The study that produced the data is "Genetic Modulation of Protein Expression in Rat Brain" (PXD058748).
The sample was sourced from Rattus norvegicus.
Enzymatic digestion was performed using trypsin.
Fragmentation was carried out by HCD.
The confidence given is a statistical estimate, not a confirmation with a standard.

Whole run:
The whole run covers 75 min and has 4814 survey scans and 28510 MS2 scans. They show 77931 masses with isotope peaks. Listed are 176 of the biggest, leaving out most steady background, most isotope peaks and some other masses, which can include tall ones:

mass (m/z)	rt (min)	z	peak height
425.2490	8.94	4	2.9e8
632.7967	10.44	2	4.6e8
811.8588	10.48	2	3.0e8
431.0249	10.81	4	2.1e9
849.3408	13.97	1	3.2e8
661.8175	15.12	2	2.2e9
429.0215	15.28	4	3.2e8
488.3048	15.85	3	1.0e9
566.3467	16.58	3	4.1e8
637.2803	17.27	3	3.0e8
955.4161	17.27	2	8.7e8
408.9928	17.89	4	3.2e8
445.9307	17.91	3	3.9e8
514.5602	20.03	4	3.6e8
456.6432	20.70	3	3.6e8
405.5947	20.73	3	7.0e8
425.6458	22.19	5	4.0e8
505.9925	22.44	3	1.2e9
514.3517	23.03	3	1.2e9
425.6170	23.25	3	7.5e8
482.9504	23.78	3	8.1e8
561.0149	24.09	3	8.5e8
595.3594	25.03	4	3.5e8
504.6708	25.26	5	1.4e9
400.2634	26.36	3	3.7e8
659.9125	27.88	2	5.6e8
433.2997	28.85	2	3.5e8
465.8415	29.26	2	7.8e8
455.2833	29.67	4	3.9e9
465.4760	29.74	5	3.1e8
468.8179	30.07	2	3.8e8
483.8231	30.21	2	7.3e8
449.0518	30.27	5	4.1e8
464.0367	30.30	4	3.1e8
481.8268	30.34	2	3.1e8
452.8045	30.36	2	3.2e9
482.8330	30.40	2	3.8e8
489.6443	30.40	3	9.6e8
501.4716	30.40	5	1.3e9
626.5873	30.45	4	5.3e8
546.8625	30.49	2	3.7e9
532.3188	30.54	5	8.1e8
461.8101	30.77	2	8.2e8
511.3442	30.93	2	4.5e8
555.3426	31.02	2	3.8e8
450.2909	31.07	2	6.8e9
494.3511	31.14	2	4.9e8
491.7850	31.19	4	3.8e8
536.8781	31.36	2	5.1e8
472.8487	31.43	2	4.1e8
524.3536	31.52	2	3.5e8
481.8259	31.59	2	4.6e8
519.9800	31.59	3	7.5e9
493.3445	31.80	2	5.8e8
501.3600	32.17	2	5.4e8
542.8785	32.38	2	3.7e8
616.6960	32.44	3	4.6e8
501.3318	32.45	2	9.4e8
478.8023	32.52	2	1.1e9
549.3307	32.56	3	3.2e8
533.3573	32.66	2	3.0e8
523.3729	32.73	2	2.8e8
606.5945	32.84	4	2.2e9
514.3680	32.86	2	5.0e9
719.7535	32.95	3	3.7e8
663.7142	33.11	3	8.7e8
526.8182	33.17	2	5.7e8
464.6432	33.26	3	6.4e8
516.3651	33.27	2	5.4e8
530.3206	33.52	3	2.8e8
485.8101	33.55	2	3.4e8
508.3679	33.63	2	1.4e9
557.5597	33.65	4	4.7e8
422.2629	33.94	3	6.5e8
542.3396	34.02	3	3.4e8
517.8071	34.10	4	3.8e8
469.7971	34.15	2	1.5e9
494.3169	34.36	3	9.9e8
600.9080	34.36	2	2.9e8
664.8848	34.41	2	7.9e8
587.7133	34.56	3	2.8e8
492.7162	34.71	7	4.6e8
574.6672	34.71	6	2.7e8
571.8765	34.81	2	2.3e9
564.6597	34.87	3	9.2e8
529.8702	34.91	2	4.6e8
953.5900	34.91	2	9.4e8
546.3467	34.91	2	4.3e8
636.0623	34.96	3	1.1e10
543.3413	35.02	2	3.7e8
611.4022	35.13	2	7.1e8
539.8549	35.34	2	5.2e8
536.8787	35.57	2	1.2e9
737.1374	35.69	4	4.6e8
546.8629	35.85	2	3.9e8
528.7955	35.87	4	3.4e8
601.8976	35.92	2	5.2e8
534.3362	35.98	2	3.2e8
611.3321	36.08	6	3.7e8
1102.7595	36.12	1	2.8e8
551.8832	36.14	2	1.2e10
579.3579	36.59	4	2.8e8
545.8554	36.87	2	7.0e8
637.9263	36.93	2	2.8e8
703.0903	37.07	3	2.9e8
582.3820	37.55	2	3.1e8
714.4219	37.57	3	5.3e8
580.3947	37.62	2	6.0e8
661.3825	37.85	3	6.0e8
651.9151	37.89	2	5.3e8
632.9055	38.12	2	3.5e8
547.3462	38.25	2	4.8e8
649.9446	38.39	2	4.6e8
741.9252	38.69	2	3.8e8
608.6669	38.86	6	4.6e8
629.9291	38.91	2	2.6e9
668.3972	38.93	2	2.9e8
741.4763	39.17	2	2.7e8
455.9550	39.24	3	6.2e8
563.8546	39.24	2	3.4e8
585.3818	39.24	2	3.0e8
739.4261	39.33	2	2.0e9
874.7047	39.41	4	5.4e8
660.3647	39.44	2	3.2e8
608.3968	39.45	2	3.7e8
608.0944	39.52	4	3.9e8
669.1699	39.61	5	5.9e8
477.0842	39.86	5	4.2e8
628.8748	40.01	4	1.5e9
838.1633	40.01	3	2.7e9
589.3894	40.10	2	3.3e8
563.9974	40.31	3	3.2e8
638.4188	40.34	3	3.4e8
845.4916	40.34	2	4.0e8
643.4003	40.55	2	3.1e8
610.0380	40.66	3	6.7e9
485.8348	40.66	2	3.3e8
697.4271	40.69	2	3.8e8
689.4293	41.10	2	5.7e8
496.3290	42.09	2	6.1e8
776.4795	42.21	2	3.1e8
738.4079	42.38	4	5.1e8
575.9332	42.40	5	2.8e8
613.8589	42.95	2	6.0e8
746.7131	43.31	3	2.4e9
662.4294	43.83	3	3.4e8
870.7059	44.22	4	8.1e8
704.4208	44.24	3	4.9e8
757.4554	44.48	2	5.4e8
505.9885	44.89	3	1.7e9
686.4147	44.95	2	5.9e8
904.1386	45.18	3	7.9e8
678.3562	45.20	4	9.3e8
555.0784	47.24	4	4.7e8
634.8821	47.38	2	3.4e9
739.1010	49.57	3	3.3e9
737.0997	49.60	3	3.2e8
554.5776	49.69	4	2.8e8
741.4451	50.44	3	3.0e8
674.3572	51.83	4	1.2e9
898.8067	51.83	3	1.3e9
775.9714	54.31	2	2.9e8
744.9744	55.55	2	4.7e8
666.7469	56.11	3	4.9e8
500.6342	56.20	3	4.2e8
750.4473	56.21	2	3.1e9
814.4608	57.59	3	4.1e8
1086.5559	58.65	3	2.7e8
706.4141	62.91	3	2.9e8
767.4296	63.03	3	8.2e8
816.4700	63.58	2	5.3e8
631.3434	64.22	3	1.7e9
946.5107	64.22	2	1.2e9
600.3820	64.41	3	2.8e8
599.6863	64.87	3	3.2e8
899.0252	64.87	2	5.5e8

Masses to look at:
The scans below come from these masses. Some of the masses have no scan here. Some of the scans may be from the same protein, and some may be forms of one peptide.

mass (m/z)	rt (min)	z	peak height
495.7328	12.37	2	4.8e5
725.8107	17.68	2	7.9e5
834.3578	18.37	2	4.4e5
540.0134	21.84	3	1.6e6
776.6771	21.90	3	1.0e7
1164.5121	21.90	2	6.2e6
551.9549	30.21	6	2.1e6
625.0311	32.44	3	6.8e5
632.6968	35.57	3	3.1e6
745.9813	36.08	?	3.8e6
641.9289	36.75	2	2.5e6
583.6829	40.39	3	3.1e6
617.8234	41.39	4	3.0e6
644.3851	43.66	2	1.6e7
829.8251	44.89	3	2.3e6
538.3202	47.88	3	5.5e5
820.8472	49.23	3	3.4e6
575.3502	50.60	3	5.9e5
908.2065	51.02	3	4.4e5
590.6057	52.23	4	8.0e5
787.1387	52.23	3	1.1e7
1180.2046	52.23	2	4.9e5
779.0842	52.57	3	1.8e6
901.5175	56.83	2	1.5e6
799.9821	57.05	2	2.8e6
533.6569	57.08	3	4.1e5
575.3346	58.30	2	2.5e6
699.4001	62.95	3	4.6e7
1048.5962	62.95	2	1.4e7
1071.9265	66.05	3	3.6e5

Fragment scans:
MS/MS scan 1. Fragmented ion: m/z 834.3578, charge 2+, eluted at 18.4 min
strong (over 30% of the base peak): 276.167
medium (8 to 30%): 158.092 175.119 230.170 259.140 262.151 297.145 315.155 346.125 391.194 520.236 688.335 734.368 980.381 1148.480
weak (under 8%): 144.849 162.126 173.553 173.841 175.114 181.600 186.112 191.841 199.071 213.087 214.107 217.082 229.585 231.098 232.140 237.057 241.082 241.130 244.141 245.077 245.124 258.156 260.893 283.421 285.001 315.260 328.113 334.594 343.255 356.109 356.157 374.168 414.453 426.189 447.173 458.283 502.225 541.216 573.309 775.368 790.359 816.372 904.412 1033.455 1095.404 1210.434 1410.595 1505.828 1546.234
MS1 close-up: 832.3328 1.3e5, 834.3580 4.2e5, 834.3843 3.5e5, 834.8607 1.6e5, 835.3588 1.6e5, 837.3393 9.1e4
Ions assigned: 158.092 = y1-NH3+; 175.119 = y1+; 230.170 = whole tag; 244.141 = y2-H2O+; 245.124 = y2-NH3+; 262.151 = y2+; 315.260 = a1+; 328.113 = int. SEE-H2O; 343.255 = b1+; 346.125 = int. SEE; 374.168 = y3-NH3+; 391.194 = y3+; 447.173 = y7++; 458.283 = b2+; 502.225 = y4-H2O+; 520.236 = y4+; 573.309 = b3+; 688.335 = b4+; 775.368 = b5+; 904.412 = b6+; 980.381 = y8+; 1033.455 = b7+; 1095.404 = y9+; 1148.480 = b8+; 1210.434 = y10+
Best hit: (tmt)-LDDDSEEDEESR
Certainty: very strong
From: Splicing factor, suppressor of white-apricot homolog (Sfswap, D3ZTQ1)

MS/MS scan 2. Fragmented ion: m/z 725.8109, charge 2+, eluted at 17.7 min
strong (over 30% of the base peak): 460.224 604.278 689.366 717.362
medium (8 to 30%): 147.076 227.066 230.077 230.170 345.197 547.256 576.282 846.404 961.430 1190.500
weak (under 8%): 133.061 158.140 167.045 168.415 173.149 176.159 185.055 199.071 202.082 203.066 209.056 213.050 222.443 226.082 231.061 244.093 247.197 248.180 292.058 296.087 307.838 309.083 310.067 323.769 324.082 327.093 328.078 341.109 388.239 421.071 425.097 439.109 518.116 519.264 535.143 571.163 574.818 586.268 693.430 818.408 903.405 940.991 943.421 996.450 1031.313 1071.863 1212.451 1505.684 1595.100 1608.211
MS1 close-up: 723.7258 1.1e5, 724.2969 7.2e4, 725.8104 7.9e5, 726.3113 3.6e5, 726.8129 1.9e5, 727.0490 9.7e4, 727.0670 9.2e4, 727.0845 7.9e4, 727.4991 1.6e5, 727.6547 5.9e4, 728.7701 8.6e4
Ions assigned: 147.076 = y1+; 185.055 = int. DS-H2O; 202.082 = int. DN-CO; 203.066 = int. DS; 230.077 = int. DN; 230.170 = whole tag; 244.093 = y2-NH3+; 345.197 = b1+; 460.224 = b2+; 519.264 = a3+; 547.256 = b3+; 576.282 = a4+; 586.268 = b4-H2O+; 604.278 = b4+; 689.366 = a5+; 717.362 = b5+; 818.408 = a6+; 846.404 = b6+; 943.421 = b7-H2O+; 961.430 = b7+; 1190.500 = b9+
Best hit: (tmt)-DDSGIEDNDNQ
Certainty: very strong
From: Isoform 2 of Transcriptional coactivator YAP1 (Yap1, Q2EJA0-2)

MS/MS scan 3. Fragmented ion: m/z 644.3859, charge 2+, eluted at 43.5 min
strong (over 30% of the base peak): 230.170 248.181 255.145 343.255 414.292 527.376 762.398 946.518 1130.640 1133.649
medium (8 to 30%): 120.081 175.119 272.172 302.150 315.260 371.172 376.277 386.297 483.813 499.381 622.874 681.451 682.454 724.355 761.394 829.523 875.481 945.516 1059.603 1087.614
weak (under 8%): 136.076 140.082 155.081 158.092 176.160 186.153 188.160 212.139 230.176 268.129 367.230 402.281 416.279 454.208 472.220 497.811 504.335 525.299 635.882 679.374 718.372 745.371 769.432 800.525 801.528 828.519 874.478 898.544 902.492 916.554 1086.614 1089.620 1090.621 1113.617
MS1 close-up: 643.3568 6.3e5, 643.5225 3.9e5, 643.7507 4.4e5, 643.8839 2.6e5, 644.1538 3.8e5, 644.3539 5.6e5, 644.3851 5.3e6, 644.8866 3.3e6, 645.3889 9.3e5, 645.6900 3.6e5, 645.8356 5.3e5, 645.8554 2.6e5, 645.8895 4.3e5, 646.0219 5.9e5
Ions assigned: 120.081 = immonium F; 158.092 = y1-NH3+; 175.119 = y1+; 230.170 = whole tag; 255.145 = y2-NH3+; 272.172 = y2+; 302.150 = int. PGF; 315.260 = a1+; 343.255 = b1+; 386.297 = a2+; 414.292 = b2+; 499.381 = a3+; 527.376 = b3+; 681.451 = b5+; 761.394 = y7+; 800.525 = a6+; 828.519 = b6+; 874.478 = y8+; 945.516 = y9+
Best hit: (tmt)-LALPGFSTPR
Certainty: very strong
From: Arf-GAP with SH3 domain, ANK repeat and PH domain-containing protein 1 (Asap1, Q1AAU6)

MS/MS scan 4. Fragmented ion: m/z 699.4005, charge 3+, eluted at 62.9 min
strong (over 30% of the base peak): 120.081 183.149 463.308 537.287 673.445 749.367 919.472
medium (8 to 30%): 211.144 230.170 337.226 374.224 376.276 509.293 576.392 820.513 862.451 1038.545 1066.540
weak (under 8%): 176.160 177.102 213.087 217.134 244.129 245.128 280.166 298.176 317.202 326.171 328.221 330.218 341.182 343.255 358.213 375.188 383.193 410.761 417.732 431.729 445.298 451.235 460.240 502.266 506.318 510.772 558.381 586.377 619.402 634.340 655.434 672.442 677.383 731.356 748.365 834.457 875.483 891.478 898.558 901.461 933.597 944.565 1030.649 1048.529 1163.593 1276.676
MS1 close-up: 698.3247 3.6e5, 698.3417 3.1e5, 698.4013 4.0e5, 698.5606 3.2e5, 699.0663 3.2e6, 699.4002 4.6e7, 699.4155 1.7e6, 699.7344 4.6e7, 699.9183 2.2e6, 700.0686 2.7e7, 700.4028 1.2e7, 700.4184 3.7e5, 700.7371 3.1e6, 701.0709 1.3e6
Ions assigned: 120.081 = immonium F; 183.149 = int. PL-CO; 211.144 = int. PL; 213.087 = int. PD; 217.134 = int. FP-CO; 230.170 = whole tag; 245.128 = int. FP; 280.166 = int. PLS-H2O; 298.176 = int. PLS; 317.202 = b1+; 326.171 = int. PDI; 328.221 = y4-H2O++; 337.226 = y4++; 358.213 = int. FPL; 374.224 = b2+; 376.276 = y1+; 383.193 = int. PDIG; 410.761 = y5++; 445.298 = y2-H2O+; 463.308 = y2+; 509.293 = a3+; 537.287 = b3+; 558.381 = y3-H2O+; 576.392 = y3+; 634.340 = b4+; 655.434 = y4-H2O+; 673.445 = y4+; 731.356 = b5-H2O+; 749.367 = b5+; 820.513 = y5+; 834.457 = a6+; 862.451 = b6+; 891.478 = a7+; 901.461 = b7-H2O+; 919.472 = b7+; 933.597 = y6+; 1030.649 = y7+; 1038.545 = a8+; 1048.529 = b8-H2O+; 1066.540 = b8+; 1163.593 = b9+; 1276.676 = b10+
Best hit: (tmt)-SGYPDIGFPLFPLSK(tmt)
Certainty: very strong
From: (E3-independent) E2 ubiquitin-conjugating enzyme (Ube2o, A0A8I6A0W6)

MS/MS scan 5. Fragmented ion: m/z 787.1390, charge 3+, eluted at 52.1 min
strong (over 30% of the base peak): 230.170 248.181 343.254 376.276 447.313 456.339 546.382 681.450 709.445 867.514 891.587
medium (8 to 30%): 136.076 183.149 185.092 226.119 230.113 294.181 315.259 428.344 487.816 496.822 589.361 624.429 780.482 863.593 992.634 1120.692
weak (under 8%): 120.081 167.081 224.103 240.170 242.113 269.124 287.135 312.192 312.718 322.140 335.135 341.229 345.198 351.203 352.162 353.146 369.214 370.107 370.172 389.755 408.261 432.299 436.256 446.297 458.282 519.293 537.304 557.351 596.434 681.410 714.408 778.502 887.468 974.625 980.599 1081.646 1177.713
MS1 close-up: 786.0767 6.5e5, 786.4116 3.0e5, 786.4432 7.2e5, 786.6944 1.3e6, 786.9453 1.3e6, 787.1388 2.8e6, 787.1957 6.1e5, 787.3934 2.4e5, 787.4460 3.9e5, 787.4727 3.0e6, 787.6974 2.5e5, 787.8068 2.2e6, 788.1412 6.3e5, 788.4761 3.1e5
Ions assigned: 136.076 = immonium Y; 226.119 = int. PAG; 230.113 = int. TQ; 230.170 = whole tag; 269.124 = int. TQG-H2O; 287.135 = int. TQG; 294.181 = int. PIT-H2O; 312.192 = int. PIT; 315.259 = a1+; 322.140 = int. SAY; 343.254 = b1+; 369.214 = int. GPIT; 376.276 = y1+; 428.344 = a2+; 436.256 = int. PAGPI; 447.313 = y2+; 456.339 = b2+; 537.304 = int. PAGPIT; 546.382 = y3+; 596.434 = a4+; 624.429 = b4+; 681.450 = b5+; 709.445 = y4+; 778.502 = b6+; 780.482 = y5+; 863.593 = a7+; 867.514 = y6+; 891.587 = b7+; 974.625 = b8-H2O+; 980.599 = y7+; 992.634 = b8+; 1081.646 = y8+; 1120.692 = b9+; 1177.713 = b10+
Best hit: (tmt)-LIPAGPITQGTTISAYVAK(tmt)
Certainty: very strong
From: cAMP and cAMP-inhibited cGMP 3',5'-cyclic phosphodiesterase 10A (Pde10a, Q9QYJ6)

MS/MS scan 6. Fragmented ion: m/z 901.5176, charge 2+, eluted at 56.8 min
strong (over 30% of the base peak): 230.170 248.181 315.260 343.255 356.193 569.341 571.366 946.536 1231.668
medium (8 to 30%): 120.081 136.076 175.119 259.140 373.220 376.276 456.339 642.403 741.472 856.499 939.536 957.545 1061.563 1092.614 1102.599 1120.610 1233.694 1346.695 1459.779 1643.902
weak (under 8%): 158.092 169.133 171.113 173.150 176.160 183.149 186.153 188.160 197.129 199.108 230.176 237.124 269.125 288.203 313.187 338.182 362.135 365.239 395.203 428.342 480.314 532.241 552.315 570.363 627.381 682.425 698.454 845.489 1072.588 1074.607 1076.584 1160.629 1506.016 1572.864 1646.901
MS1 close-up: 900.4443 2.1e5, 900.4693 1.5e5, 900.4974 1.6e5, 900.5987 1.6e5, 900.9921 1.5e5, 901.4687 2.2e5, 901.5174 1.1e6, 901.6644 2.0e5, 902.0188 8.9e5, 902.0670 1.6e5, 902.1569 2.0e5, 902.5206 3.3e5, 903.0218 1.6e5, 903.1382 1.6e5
Ions assigned: 136.076 = immonium Y; 158.092 = y1-NH3+; 169.133 = int. PV-CO; 171.113 = int. AV; 175.119 = y1+; 197.129 = int. PV; 199.108 = int. PT; 230.170 = whole tag; 259.140 = y2-NH3+; 315.260 = a1+; 343.255 = b1+; 356.193 = y3-NH3+; 373.220 = y3+; 428.342 = a2+; 456.339 = b2+; 552.315 = y5-NH3+; 569.341 = y5+; 571.366 = b3+; 642.403 = b4+; 682.425 = y6+; 741.472 = b5+; 845.489 = y7+; 856.499 = b6+; 939.536 = b7-H2O+; 946.536 = y8+; 957.545 = b7+; 1061.563 = y9+; 1092.614 = a8+; 1102.599 = b8-H2O+; 1120.610 = b8+; 1160.629 = y10+; 1231.668 = y11+; 1233.694 = b9+; 1346.695 = y12+; 1459.779 = y13+
Best hit: (tmt)-LLDAVDTYIPVPTR
Certainty: very strong
From: Elongation factor Tu, mitochondrial (Tufm, P85834)

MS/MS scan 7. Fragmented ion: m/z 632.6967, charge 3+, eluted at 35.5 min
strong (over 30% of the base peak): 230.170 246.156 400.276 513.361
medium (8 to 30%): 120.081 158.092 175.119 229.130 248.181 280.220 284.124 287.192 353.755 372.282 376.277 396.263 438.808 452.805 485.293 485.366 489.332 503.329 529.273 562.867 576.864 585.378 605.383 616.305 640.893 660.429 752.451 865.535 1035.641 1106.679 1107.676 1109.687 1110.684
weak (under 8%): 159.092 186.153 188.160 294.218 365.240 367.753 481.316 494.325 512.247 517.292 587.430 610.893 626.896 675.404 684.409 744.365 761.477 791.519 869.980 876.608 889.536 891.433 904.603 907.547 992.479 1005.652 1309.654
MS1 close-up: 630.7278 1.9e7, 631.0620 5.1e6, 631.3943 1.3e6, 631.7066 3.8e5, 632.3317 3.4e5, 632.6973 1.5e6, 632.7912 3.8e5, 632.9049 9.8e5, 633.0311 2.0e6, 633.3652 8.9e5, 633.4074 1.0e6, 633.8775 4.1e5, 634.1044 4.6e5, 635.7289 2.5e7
Ions assigned: 120.081 = immonium F; 158.092 = y1-NH3+; 175.119 = y1+; 229.130 = y2-NH3+; 230.170 = whole tag; 246.156 = y2+; 284.124 = int. PAD; 294.218 = b1++; 367.753 = b2++; 396.263 = b3++; 452.805 = b4++; 494.325 = b5-H2O++; 503.329 = b5++; 512.247 = y5-NH3+; 529.273 = y5+; 576.864 = b6++; 587.430 = b1+; 616.305 = y6+; 640.893 = b7++; 675.404 = b8-H2O++; 684.409 = b8++; 744.365 = y7+; 791.519 = b3+; 876.608 = a4+; 891.433 = y8+; 904.603 = b4+; 992.479 = y9+; 1005.652 = b5+; 1309.654 = y12+
Best hit: (tmt)-K(tmt)FGLTFQSPADAR
Certainty: very strong
From: Sprouty-related protein with EVH-1 domain 1 (Spred1, A6HP93)

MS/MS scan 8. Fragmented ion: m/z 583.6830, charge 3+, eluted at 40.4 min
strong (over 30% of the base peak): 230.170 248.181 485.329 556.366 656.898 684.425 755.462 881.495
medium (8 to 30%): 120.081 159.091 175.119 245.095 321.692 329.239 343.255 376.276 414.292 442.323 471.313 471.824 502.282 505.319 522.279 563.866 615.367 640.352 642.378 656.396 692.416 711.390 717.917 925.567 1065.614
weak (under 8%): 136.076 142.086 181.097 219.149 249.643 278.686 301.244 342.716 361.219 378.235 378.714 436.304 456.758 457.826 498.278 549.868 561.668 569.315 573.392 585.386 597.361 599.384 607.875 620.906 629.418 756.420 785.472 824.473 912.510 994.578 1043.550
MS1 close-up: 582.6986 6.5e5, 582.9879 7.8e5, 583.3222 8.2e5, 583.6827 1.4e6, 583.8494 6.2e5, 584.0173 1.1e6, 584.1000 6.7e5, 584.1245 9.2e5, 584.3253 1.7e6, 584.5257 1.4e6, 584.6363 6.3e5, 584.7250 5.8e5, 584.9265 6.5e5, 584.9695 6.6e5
Ions assigned: 175.119 = y1+; 230.170 = whole tag; 249.643 = y4++; 343.255 = b1+; 361.219 = y3+; 414.292 = b2+; 485.329 = b3+; 498.278 = y4+; 556.366 = b4+; 569.315 = y5+; 640.352 = y6+; 684.425 = b5+; 711.390 = y7+; 755.462 = b6+; 824.473 = y8+; 881.495 = y9+; 925.567 = b8+; 994.578 = y10+; 1065.614 = y11+
Best hit: (tmt)-LAAAQAIGLAAAHSVR
Certainty: very strong
From: Biogenesis of lysosome-related organelles complex 1 subunit 3 (Bloc1s3, D4A3V6)

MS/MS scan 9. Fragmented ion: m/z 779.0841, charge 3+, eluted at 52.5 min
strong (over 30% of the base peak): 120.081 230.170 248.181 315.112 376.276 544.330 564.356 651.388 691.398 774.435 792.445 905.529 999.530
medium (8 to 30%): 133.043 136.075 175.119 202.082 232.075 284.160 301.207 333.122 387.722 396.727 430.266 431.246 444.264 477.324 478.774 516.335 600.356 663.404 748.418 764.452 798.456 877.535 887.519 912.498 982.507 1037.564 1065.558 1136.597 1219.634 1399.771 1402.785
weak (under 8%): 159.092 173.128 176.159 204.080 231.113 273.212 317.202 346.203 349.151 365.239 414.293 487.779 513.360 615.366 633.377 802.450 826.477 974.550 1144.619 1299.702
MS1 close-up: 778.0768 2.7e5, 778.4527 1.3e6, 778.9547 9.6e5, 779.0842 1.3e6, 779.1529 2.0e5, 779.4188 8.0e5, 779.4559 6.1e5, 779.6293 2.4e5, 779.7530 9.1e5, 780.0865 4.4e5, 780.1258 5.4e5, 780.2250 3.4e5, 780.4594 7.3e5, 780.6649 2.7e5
Ions assigned: 120.081 = immonium F; 133.043 = immonium C(cam); 202.082 = int. SN; 204.080 = int. C(cam)A-CO; 230.170 = whole tag; 232.075 = int. C(cam)A; 315.112 = int. C(cam)AT-H2O; 317.202 = b1+; 333.122 = int. C(cam)AT; 349.151 = int. SNF; 376.276 = y1+; 431.246 = b2+; 477.324 = y2+; 516.335 = a3+; 544.330 = b3+; 564.356 = y3+; 633.377 = y4-H2O+; 651.388 = y4+; 663.404 = a4+; 691.398 = b4+; 764.452 = a5+; 774.435 = b5-H2O+; 792.445 = b5+; 798.456 = y5+; 877.535 = a6+; 887.519 = b6-H2O+; 905.529 = b6+; 912.498 = y6+; 982.507 = y7-NH3+; 999.530 = y7+; 1037.564 = a7+; 1065.558 = b7+; 1136.597 = b8+; 1219.634 = b9-H2O+
Best hit: (tmt)-SNIFTIC(cam)ATVSNFSSTK(tmt)
Certainty: very strong
From: ArfGAP with GTPase domain, ankyrin repeat and PH domain 3 (Agap3, G3V9Z5)

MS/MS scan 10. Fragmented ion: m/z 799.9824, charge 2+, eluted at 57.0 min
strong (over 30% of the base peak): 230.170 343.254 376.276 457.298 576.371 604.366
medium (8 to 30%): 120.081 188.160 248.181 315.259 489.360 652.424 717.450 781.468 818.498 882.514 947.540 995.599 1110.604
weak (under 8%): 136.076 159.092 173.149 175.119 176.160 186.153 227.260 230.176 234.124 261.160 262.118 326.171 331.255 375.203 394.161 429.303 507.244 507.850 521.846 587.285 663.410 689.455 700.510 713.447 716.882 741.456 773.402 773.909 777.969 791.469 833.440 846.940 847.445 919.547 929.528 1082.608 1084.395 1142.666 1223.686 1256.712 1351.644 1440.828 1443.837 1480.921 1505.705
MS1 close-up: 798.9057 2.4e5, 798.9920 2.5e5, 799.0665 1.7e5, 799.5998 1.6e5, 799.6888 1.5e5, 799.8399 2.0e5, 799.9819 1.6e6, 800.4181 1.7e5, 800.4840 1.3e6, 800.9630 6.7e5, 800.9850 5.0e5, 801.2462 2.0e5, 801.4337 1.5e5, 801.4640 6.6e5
Ions assigned: 120.081 = immonium F; 136.076 = immonium Y; 230.170 = whole tag; 234.124 = int. NF-CO; 261.160 = int. FI; 262.118 = int. NF; 315.259 = a1+; 343.254 = b1+; 375.203 = int. NFI; 376.276 = y1+; 394.161 = int. TEY; 429.303 = a2+; 457.298 = b2+; 489.360 = y2+; 507.244 = int. ITEY; 576.371 = a3+; 604.366 = b3+; 652.424 = y3+; 689.455 = a4+; 717.450 = b4+; 781.468 = y4+; 791.469 = precursor-NH3++; 818.498 = b5+; 882.514 = y5+; 919.547 = a6+; 929.528 = b6-H2O+; 947.540 = b6+; 995.599 = y6+; 1082.608 = a7+; 1110.604 = b7+; 1142.666 = y7+; 1223.686 = b8+; 1256.712 = y8+
Best hit: (tmt)-LNFITEYIK(tmt)
Certainty: very strong
From: LIM domain kinase 1 (Limk1, P53669)

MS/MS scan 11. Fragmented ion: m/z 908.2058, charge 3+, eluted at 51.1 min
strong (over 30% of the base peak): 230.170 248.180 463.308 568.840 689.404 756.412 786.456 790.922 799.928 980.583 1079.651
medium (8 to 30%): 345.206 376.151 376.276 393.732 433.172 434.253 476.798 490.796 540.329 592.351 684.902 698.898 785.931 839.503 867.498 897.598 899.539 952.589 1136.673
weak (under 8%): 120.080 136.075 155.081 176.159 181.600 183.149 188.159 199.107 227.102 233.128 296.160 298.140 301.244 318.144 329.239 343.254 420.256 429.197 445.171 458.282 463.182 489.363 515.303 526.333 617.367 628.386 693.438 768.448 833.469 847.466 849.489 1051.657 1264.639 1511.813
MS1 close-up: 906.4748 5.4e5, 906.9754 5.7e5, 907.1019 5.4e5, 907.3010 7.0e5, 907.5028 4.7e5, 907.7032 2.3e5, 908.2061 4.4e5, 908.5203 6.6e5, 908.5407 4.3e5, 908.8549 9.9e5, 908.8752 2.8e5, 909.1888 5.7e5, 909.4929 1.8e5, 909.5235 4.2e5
Ions assigned: 120.080 = immonium F; 230.170 = whole tag; 301.244 = a1+; 329.239 = b1+; 376.276 = y1+; 458.282 = b2+; 489.363 = y2+; 515.303 = b3+; 628.386 = b4+; 897.598 = y6+
Best hit: (tmt)-VEGLGAGVGGAGRPFGLTPPTILK(tmt)
Certainty: strong
From: SH3 and multiple ankyrin repeat domains protein 3 (Shank3, Q9JLU4)

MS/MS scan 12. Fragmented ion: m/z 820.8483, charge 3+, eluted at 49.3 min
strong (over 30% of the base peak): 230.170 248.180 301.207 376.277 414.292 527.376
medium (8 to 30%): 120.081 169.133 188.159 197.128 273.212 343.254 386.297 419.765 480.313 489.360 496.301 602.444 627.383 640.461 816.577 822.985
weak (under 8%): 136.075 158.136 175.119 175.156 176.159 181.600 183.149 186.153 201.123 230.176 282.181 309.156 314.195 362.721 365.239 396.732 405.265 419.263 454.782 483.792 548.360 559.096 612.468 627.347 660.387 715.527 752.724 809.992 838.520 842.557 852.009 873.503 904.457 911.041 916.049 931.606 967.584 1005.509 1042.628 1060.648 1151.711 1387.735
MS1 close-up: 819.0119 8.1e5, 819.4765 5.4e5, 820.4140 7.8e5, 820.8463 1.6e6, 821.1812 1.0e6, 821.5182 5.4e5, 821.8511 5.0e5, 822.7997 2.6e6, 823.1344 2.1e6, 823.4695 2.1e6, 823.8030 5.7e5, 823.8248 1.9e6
Ions assigned: 230.170 = whole tag; 273.212 = a1+; 301.207 = b1+; 376.277 = y1+; 386.297 = a2+; 414.292 = b2+; 489.360 = y2+; 527.376 = b3+; 602.444 = y3+; 612.468 = a4+; 640.461 = b4+; 660.387 = int. TSNK(tmt); 715.527 = y4+; 809.992 = y10++; 816.577 = y5+; 822.985 = b11++; 842.557 = b6+; 852.009 = y11-NH3++; 873.503 = b12++; 911.041 = y12++; 931.606 = y6+; 967.584 = y13++; 1042.628 = y7-H2O+; 1060.648 = y7+
Best hit: (tmt)-ALLLTTSNK(tmt)EDTLLLK(tmt)
Certainty: very strong
From: Tax1-binding protein 1 homolog (Tax1bp1, Q66HA4)

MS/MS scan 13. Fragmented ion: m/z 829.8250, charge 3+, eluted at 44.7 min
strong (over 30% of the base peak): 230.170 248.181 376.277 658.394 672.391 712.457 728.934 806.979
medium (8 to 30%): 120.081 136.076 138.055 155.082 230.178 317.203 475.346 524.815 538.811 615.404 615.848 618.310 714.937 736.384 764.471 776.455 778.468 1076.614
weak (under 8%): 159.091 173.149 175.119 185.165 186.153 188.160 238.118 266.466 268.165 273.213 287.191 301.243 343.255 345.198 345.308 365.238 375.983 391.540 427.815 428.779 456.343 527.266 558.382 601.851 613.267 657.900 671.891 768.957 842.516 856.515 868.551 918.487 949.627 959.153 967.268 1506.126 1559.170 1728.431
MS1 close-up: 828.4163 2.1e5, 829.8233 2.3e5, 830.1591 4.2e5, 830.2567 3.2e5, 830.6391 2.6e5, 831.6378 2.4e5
Ions assigned: 159.091 = immonium W; 230.170 = whole tag; 268.165 = int. PGL; 317.203 = b1+; 376.277 = y1+; 475.346 = y2+; 538.811 = b5++; 558.382 = y3-CH4SO+; 615.404 = y4-CH4SO+; 615.848 = b7++; 618.310 = b3+; 657.900 = y11++; 672.391 = b8++; 712.457 = y5-CH4SO+; 728.934 = b9++; 776.455 = y5+; 778.468 = b10++; 806.979 = b11++; 856.515 = b12++; 868.551 = y7-CH4SO+; 1076.614 = b5+
Best hit: (tmt)-SWDTK(tmt)PGLLVGVPGM(ox)VK(tmt)
Certainty: very strong
From: Glutathione hydrolase 7 (Ggt7, Q99MZ4)

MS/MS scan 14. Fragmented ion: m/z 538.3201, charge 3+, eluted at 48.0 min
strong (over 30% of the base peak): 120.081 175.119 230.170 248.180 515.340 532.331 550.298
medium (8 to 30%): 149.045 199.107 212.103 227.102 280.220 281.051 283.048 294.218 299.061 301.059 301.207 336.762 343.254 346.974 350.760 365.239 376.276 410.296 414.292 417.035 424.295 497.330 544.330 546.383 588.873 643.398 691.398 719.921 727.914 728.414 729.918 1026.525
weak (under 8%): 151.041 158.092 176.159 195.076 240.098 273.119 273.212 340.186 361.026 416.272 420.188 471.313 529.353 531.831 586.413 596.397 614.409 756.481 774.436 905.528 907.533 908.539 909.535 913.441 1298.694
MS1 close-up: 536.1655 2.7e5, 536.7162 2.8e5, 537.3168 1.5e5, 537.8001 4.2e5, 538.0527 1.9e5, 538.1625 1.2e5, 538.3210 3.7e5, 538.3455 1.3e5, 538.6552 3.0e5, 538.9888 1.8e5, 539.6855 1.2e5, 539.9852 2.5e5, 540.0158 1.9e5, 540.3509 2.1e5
Ions assigned: 120.081 = immonium F; 158.092 = y1-NH3+; 175.119 = y1+; 230.170 = whole tag; 273.119 = y2-NH3+; 294.218 = b1++; 350.760 = b2++; 420.188 = y3-NH3+; 424.295 = b3++; 532.331 = b5++; 550.298 = y4+; 588.873 = b6++; 719.921 = b8++; 913.441 = y7+; 1026.525 = y8+
Best hit: (tmt)-K(tmt)LFTDLFDR
Certainty: very strong
From: Casein kinase I isoform gamma-2 (Csnk1g2, Q62762) (or a close relative)

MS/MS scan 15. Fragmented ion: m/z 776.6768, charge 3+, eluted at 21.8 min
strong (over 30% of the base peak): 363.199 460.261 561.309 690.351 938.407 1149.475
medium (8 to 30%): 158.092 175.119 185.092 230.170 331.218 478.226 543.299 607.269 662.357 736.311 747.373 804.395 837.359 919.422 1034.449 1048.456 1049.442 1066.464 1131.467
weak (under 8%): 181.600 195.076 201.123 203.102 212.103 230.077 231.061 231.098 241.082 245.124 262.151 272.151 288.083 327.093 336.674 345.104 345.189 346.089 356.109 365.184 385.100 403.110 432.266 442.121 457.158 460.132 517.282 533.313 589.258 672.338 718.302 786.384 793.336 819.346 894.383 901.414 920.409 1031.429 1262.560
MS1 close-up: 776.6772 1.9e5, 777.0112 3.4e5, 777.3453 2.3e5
Ions assigned: 158.092 = y1-NH3+; 175.119 = y1+; 185.092 = int. TT-H2O; 203.102 = int. TT; 230.077 = int. GGD; 230.170 = whole tag; 231.061 = int. DD; 231.098 = int. ET; 245.124 = y2-NH3+; 262.151 = y2+; 288.083 = int. GDD; 331.218 = b1+; 345.104 = int. GGDD; 345.189 = y3-H2O+; 346.089 = int. DDD; 363.199 = y3+; 403.110 = int. GDDD; 432.266 = a2+; 460.261 = b2+; 478.226 = y4+; 533.313 = a3+; 543.299 = b3-H2O+; 561.309 = b3+; 589.258 = y5-H2O+; 607.269 = y5+; 662.357 = a4+; 672.338 = b4-H2O+; 690.351 = b4+; 718.302 = y6-H2O+; 736.311 = y6+; 747.373 = b5+; 786.384 = b6-H2O+; 804.395 = b6+; 819.346 = y7-H2O+; 837.359 = y7+; 901.414 = b7-H2O+; 919.422 = b7+; 938.407 = y8+; 1034.449 = b8+; 1048.456 = y9-H2O+; 1049.442 = y9-NH3+; 1066.464 = y9+; 1131.467 = b9-H2O+; 1149.475 = b9+; 1262.560 = b10+
Best hit: (tmt)-TETEGGDDDLQTTEEDTSR
Certainty: very strong
From: Sprouty-related protein with EVH-1 domain 1 (Spred1, A6HP93)

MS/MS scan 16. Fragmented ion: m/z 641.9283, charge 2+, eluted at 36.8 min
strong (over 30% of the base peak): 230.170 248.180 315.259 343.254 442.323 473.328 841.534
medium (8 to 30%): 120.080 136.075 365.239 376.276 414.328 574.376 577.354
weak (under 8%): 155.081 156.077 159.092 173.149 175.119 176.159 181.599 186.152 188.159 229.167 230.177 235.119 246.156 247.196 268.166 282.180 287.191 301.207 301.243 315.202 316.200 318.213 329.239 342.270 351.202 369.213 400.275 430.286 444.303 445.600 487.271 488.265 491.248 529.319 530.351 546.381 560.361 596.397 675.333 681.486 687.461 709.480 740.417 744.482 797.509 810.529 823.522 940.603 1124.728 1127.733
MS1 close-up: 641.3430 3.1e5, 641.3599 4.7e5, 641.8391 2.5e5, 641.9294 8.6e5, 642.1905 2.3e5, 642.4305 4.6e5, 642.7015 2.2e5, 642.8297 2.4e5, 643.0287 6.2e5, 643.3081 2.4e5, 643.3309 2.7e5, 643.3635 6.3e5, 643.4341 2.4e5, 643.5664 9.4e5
Ions assigned: 155.081 = int. PG; 230.170 = whole tag; 268.166 = int. PGL; 315.259 = a1+; 343.254 = b1+; 369.213 = int. PGLT; 376.276 = y1+; 414.328 = a2+; 442.323 = b2+; 473.328 = y2+; 574.376 = y3+; 596.397 = b4+; 681.486 = a5+; 687.461 = y4+; 709.480 = b5+; 744.482 = y5+; 810.529 = b6+; 823.522 = y6-H2O+; 841.534 = y6+; 940.603 = y7+
Best hit: (tmt)-LVPGLTPK(tmt)
Certainty: very strong
From: SANT and BTB domain regulator of class switch recombination (Sanbr, A1A5R8)

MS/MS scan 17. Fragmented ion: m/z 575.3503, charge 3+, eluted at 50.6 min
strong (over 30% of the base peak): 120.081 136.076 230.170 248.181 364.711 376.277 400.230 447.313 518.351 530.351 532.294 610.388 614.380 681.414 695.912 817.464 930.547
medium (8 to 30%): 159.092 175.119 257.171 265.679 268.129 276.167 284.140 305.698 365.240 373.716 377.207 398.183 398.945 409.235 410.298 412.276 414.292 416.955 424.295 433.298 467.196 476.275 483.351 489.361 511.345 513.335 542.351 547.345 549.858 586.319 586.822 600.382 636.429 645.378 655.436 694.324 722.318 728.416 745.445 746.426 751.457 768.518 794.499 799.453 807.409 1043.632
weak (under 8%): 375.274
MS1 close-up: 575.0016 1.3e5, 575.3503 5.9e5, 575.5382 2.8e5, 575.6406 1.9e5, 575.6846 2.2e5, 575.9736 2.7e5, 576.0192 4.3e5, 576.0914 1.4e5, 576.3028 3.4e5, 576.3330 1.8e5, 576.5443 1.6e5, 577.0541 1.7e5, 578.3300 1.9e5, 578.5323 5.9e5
Ions assigned: 136.076 = immonium Y; 230.170 = whole tag; 376.277 = y1+; 447.313 = y2+; 518.351 = y3+; 532.294 = b3+; 645.378 = b4+; 681.414 = y4+; 695.912 = y11-NH3++; 728.416 = b5-H2O+; 746.426 = b5+; 794.499 = y5+; 799.453 = b6-H2O+; 817.464 = b6+; 930.547 = b7+; 1043.632 = b8+
Best hit: (tmt)-SSQLTALLYAAK(tmt)
Certainty: very strong
From: Ankyrin repeat domain-containing protein 16 (Ankrd16, Q499M5)

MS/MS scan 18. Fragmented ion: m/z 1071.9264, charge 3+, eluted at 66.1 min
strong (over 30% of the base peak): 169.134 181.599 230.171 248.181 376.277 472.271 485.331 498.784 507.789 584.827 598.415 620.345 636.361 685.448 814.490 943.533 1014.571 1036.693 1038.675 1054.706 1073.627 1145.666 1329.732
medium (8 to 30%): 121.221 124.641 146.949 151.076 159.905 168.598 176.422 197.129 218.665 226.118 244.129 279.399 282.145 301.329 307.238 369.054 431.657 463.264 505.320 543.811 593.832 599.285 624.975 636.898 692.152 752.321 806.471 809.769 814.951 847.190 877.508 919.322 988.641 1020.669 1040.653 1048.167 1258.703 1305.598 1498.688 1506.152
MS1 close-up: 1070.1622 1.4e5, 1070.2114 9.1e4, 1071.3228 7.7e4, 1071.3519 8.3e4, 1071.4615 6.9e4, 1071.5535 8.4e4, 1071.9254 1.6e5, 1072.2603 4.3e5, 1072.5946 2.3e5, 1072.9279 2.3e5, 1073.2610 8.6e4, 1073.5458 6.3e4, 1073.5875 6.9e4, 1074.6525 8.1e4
Ions assigned: 226.118 = int. AAT-H2O; 230.171 = whole tag; 244.129 = int. AAT; 376.277 = y1+; 485.331 = b3+; 505.320 = y2+; 598.415 = b4+; 636.361 = y3+; 685.448 = b5+; 806.471 = y5+; 814.490 = b6+; 877.508 = y6+; 943.533 = b7+; 1014.571 = b8+; 1073.627 = y8+
Best hit: (tmt)-GVVISEEAATAAIQGAVAMAAPVAGLMEK(tmt)
Certainty: strong
From: (E3-independent) E2 ubiquitin-conjugating enzyme (Ube2o, A0A8I6A0W6)

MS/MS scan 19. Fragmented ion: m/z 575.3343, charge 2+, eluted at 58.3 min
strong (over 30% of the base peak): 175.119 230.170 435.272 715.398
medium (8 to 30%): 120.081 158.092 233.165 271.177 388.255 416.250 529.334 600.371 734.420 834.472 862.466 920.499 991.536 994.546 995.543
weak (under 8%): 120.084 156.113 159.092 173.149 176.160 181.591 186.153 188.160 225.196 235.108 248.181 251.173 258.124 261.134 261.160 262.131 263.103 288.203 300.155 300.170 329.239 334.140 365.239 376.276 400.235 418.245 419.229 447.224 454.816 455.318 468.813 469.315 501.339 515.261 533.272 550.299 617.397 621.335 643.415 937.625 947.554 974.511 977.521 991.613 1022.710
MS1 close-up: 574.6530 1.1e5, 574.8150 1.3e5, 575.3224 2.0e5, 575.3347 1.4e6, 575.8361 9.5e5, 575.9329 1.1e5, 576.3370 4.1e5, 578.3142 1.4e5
Ions assigned: 120.081 = immonium F; 158.092 = y1-NH3+; 159.092 = immonium W; 175.119 = y1+; 230.170 = whole tag; 233.165 = int. FL-CO; 235.108 = int. DF-CO; 261.160 = int. FL; 263.103 = int. DF; 271.177 = y2-NH3+; 288.203 = y2+; 300.155 = int. LAD; 334.140 = int. ADF; 388.255 = a1+; 416.250 = b1+; 418.245 = y3-NH3+; 435.272 = y3+; 447.224 = int. LADF; 501.339 = a2+; 529.334 = b2+; 533.272 = y4-NH3+; 550.299 = y4+; 600.371 = b3+; 621.335 = y5+; 715.398 = b4+; 734.420 = y6+; 834.472 = a5+; 862.466 = b5+
Best hit: (tmt)-WLADFLR
Certainty: very strong
From: Slit homolog 1 protein (Slit1, O88279)

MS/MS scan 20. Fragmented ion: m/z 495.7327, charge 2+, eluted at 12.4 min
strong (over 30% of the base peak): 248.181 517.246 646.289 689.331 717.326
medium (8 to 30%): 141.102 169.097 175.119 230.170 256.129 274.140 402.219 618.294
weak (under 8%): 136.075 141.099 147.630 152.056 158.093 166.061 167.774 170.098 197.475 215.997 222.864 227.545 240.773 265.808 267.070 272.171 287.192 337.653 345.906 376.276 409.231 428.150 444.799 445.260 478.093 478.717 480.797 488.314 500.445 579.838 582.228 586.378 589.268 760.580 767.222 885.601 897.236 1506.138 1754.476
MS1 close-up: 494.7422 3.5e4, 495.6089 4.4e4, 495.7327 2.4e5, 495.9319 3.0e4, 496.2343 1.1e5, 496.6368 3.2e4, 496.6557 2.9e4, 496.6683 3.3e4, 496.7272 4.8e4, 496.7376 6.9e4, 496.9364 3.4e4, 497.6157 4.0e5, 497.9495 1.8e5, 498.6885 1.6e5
Ions assigned: 141.102 = int. AP-CO; 169.097 = int. AP; 230.170 = whole tag; 256.129 = y3-H2O+; 274.140 = y3+; 287.192 = b1+; 402.219 = b2+; 517.246 = b3+; 618.294 = a4+; 646.289 = b4+; 689.331 = a5+; 717.326 = b5+
Best hit: (tmt)-GDDEAPAS
Certainty: strong
From: Cadherin-22 (Cdh22, Q63315)

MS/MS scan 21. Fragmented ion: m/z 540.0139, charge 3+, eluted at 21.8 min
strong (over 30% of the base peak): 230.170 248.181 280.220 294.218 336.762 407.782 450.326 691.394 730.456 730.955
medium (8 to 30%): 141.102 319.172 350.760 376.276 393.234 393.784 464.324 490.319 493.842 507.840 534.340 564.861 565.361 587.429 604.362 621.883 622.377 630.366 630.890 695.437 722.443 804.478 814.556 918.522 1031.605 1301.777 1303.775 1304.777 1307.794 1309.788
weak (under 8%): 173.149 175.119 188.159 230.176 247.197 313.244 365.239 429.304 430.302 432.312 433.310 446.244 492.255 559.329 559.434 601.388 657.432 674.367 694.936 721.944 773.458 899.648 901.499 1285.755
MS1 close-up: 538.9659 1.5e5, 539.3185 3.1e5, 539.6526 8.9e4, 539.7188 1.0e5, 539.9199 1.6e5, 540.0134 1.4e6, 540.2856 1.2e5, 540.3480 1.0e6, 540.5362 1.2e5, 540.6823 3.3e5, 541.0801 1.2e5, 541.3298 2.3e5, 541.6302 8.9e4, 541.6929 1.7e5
Ions assigned: 230.170 = whole tag; 294.218 = b1++; 350.760 = b2++; 376.276 = y1+; 407.782 = b3++; 464.324 = b4++; 490.319 = y2+; 507.840 = b5++; 534.340 = precursor-NH3+++; 559.434 = a1+; 564.861 = b6++; 565.361 = b6++ isotope; 587.429 = b1+; 604.362 = y3+; 621.883 = b7++; 674.367 = y4-NH3+; 691.394 = y4+; 804.478 = y5+; 814.556 = b3+; 901.499 = y6-NH3+; 918.522 = y6+; 1031.605 = y7+
Best hit: (tmt)-K(tmt)INLSNNK(tmt)
Certainty: very strong
From: Slit homolog 1 protein (Slit1, O88279) (or a close relative)

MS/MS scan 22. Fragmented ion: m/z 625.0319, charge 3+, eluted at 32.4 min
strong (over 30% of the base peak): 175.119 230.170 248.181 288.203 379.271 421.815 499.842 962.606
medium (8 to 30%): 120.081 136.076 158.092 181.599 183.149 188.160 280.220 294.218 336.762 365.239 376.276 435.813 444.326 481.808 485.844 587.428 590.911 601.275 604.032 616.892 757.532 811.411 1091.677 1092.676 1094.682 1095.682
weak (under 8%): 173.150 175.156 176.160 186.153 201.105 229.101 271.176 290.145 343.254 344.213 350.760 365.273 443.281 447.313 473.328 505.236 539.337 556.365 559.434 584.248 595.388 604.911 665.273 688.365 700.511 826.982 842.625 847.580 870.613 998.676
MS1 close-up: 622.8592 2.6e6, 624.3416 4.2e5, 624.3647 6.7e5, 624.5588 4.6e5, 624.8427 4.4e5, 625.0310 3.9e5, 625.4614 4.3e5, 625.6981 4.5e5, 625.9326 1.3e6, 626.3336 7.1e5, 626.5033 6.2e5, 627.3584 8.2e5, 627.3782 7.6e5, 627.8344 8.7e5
Ions assigned: 158.092 = y1-NH3+; 175.119 = y1+; 230.170 = whole tag; 290.145 = y2+; 294.218 = b1++; 350.760 = b2++; 379.271 = b3++; 435.813 = b4++; 499.842 = b5++; 559.434 = a1+; 587.428 = b1+; 601.275 = y5-CH4SO+; 604.911 = b7++; 665.273 = y5+; 700.511 = b2+; 757.532 = b3+; 811.411 = y7-CH4SO+; 842.625 = a4+; 870.613 = b4+; 998.676 = b5+
Best hit: (tmt)-K(tmt)LGIQPIPM(ox)MDR
Certainty: weak
Competing matches: (tmt)-K(tmt)LGIQPIPMM(ox)DR [weak]
The peaks do not settle the modification site.
From: cAMP and cAMP-inhibited cGMP 3',5'-cyclic phosphodiesterase 10A (Pde10a, Q9QYJ6)

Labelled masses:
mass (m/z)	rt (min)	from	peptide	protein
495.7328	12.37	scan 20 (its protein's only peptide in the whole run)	(tmt)-GDDEAPAS	Cdh22 (rests on one peptide)
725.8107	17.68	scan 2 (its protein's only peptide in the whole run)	(tmt)-DDSGIEDNDNQ	Yap1 (rests on one peptide)
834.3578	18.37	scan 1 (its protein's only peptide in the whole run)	(tmt)-LDDDSEEDEESR	Sfswap (rests on one peptide)
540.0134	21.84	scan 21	(tmt)-K(tmt)INLSNNK(tmt)	Slit1 (or a close relative)
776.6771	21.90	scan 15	(tmt)-TETEGGDDDLQTTEEDTSR	Spred1
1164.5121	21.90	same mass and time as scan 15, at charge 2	(tmt)-TETEGGDDDLQTTEEDTSR	Spred1
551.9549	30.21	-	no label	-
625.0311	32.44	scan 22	(tmt)-K(tmt)LGIQPIPM(ox)MDR (site uncertain)	Pde10a
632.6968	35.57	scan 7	(tmt)-K(tmt)FGLTFQSPADAR	Spred1
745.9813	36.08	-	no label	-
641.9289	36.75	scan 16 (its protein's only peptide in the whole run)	(tmt)-LVPGLTPK(tmt)	Sanbr (rests on one peptide)
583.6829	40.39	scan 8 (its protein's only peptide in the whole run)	(tmt)-LAAAQAIGLAAAHSVR	Bloc1s3 (rests on one peptide)
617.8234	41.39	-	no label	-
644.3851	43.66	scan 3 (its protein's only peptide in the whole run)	(tmt)-LALPGFSTPR	Asap1 (rests on one peptide)
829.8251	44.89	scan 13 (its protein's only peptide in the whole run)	(tmt)-SWDTK(tmt)PGLLVGVPGM(ox)VK(tmt)	Ggt7 (rests on one peptide)
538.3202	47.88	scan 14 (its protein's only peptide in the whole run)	(tmt)-K(tmt)LFTDLFDR	Csnk1g2 (or a close relative) (rests on one peptide)
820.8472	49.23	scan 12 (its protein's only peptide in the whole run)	(tmt)-ALLLTTSNK(tmt)EDTLLLK(tmt)	Tax1bp1 (rests on one peptide)
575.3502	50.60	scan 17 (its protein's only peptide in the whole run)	(tmt)-SSQLTALLYAAK(tmt)	Ankrd16 (rests on one peptide)
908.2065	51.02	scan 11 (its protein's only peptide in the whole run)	(tmt)-VEGLGAGVGGAGRPFGLTPPTILK(tmt)	Shank3 (rests on one peptide)
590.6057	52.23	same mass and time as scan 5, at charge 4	(tmt)-LIPAGPITQGTTISAYVAK(tmt)	Pde10a
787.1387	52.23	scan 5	(tmt)-LIPAGPITQGTTISAYVAK(tmt)	Pde10a
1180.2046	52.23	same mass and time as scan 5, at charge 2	(tmt)-LIPAGPITQGTTISAYVAK(tmt)	Pde10a
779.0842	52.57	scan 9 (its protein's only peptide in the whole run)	(tmt)-SNIFTIC(cam)ATVSNFSSTK(tmt)	Agap3 (rests on one peptide)
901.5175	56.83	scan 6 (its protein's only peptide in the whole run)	(tmt)-LLDAVDTYIPVPTR	Tufm (rests on one peptide)
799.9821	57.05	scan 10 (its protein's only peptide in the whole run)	(tmt)-LNFITEYIK(tmt)	Limk1 (rests on one peptide)
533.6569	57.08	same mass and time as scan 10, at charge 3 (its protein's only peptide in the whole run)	(tmt)-LNFITEYIK(tmt)	Limk1 (rests on one peptide)
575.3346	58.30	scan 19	(tmt)-WLADFLR	Slit1
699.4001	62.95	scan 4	(tmt)-SGYPDIGFPLFPLSK(tmt)	Ube2o
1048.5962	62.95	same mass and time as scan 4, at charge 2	(tmt)-SGYPDIGFPLFPLSK(tmt)	Ube2o
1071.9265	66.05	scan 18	(tmt)-GVVISEEAATAAIQGAVAMAAPVAGLMEK(tmt)	Ube2o

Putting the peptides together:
- Scans 4 and 18: 2 peptides of (E3-independent) E2 ubiquitin-conjugating enzyme (Ube2o, A0A8I6A0W6). These scans cover residues 773-801 and 1248-1262 of its 1291 residues.
- Scans 5 and 22: 2 peptides of cAMP and cAMP-inhibited cGMP 3',5'-cyclic phosphodiesterase 10A (Pde10a, Q9QYJ6). These scans cover residues 149-167 and 705-716 of its 794 residues.
- Scans 7 and 15: 2 peptides of Sprouty-related protein with EVH-1 domain 1 (Spred1, A6HP93). These scans cover residues 98-110 and 132-150 of its 444 residues.
- Scans 19 and 21: 2 peptides of Slit homolog 1 protein (Slit1, O88279). These scans cover residues 449-455 and 569-576 of its 1531 residues. 1 of the peptides could also come from a close relative.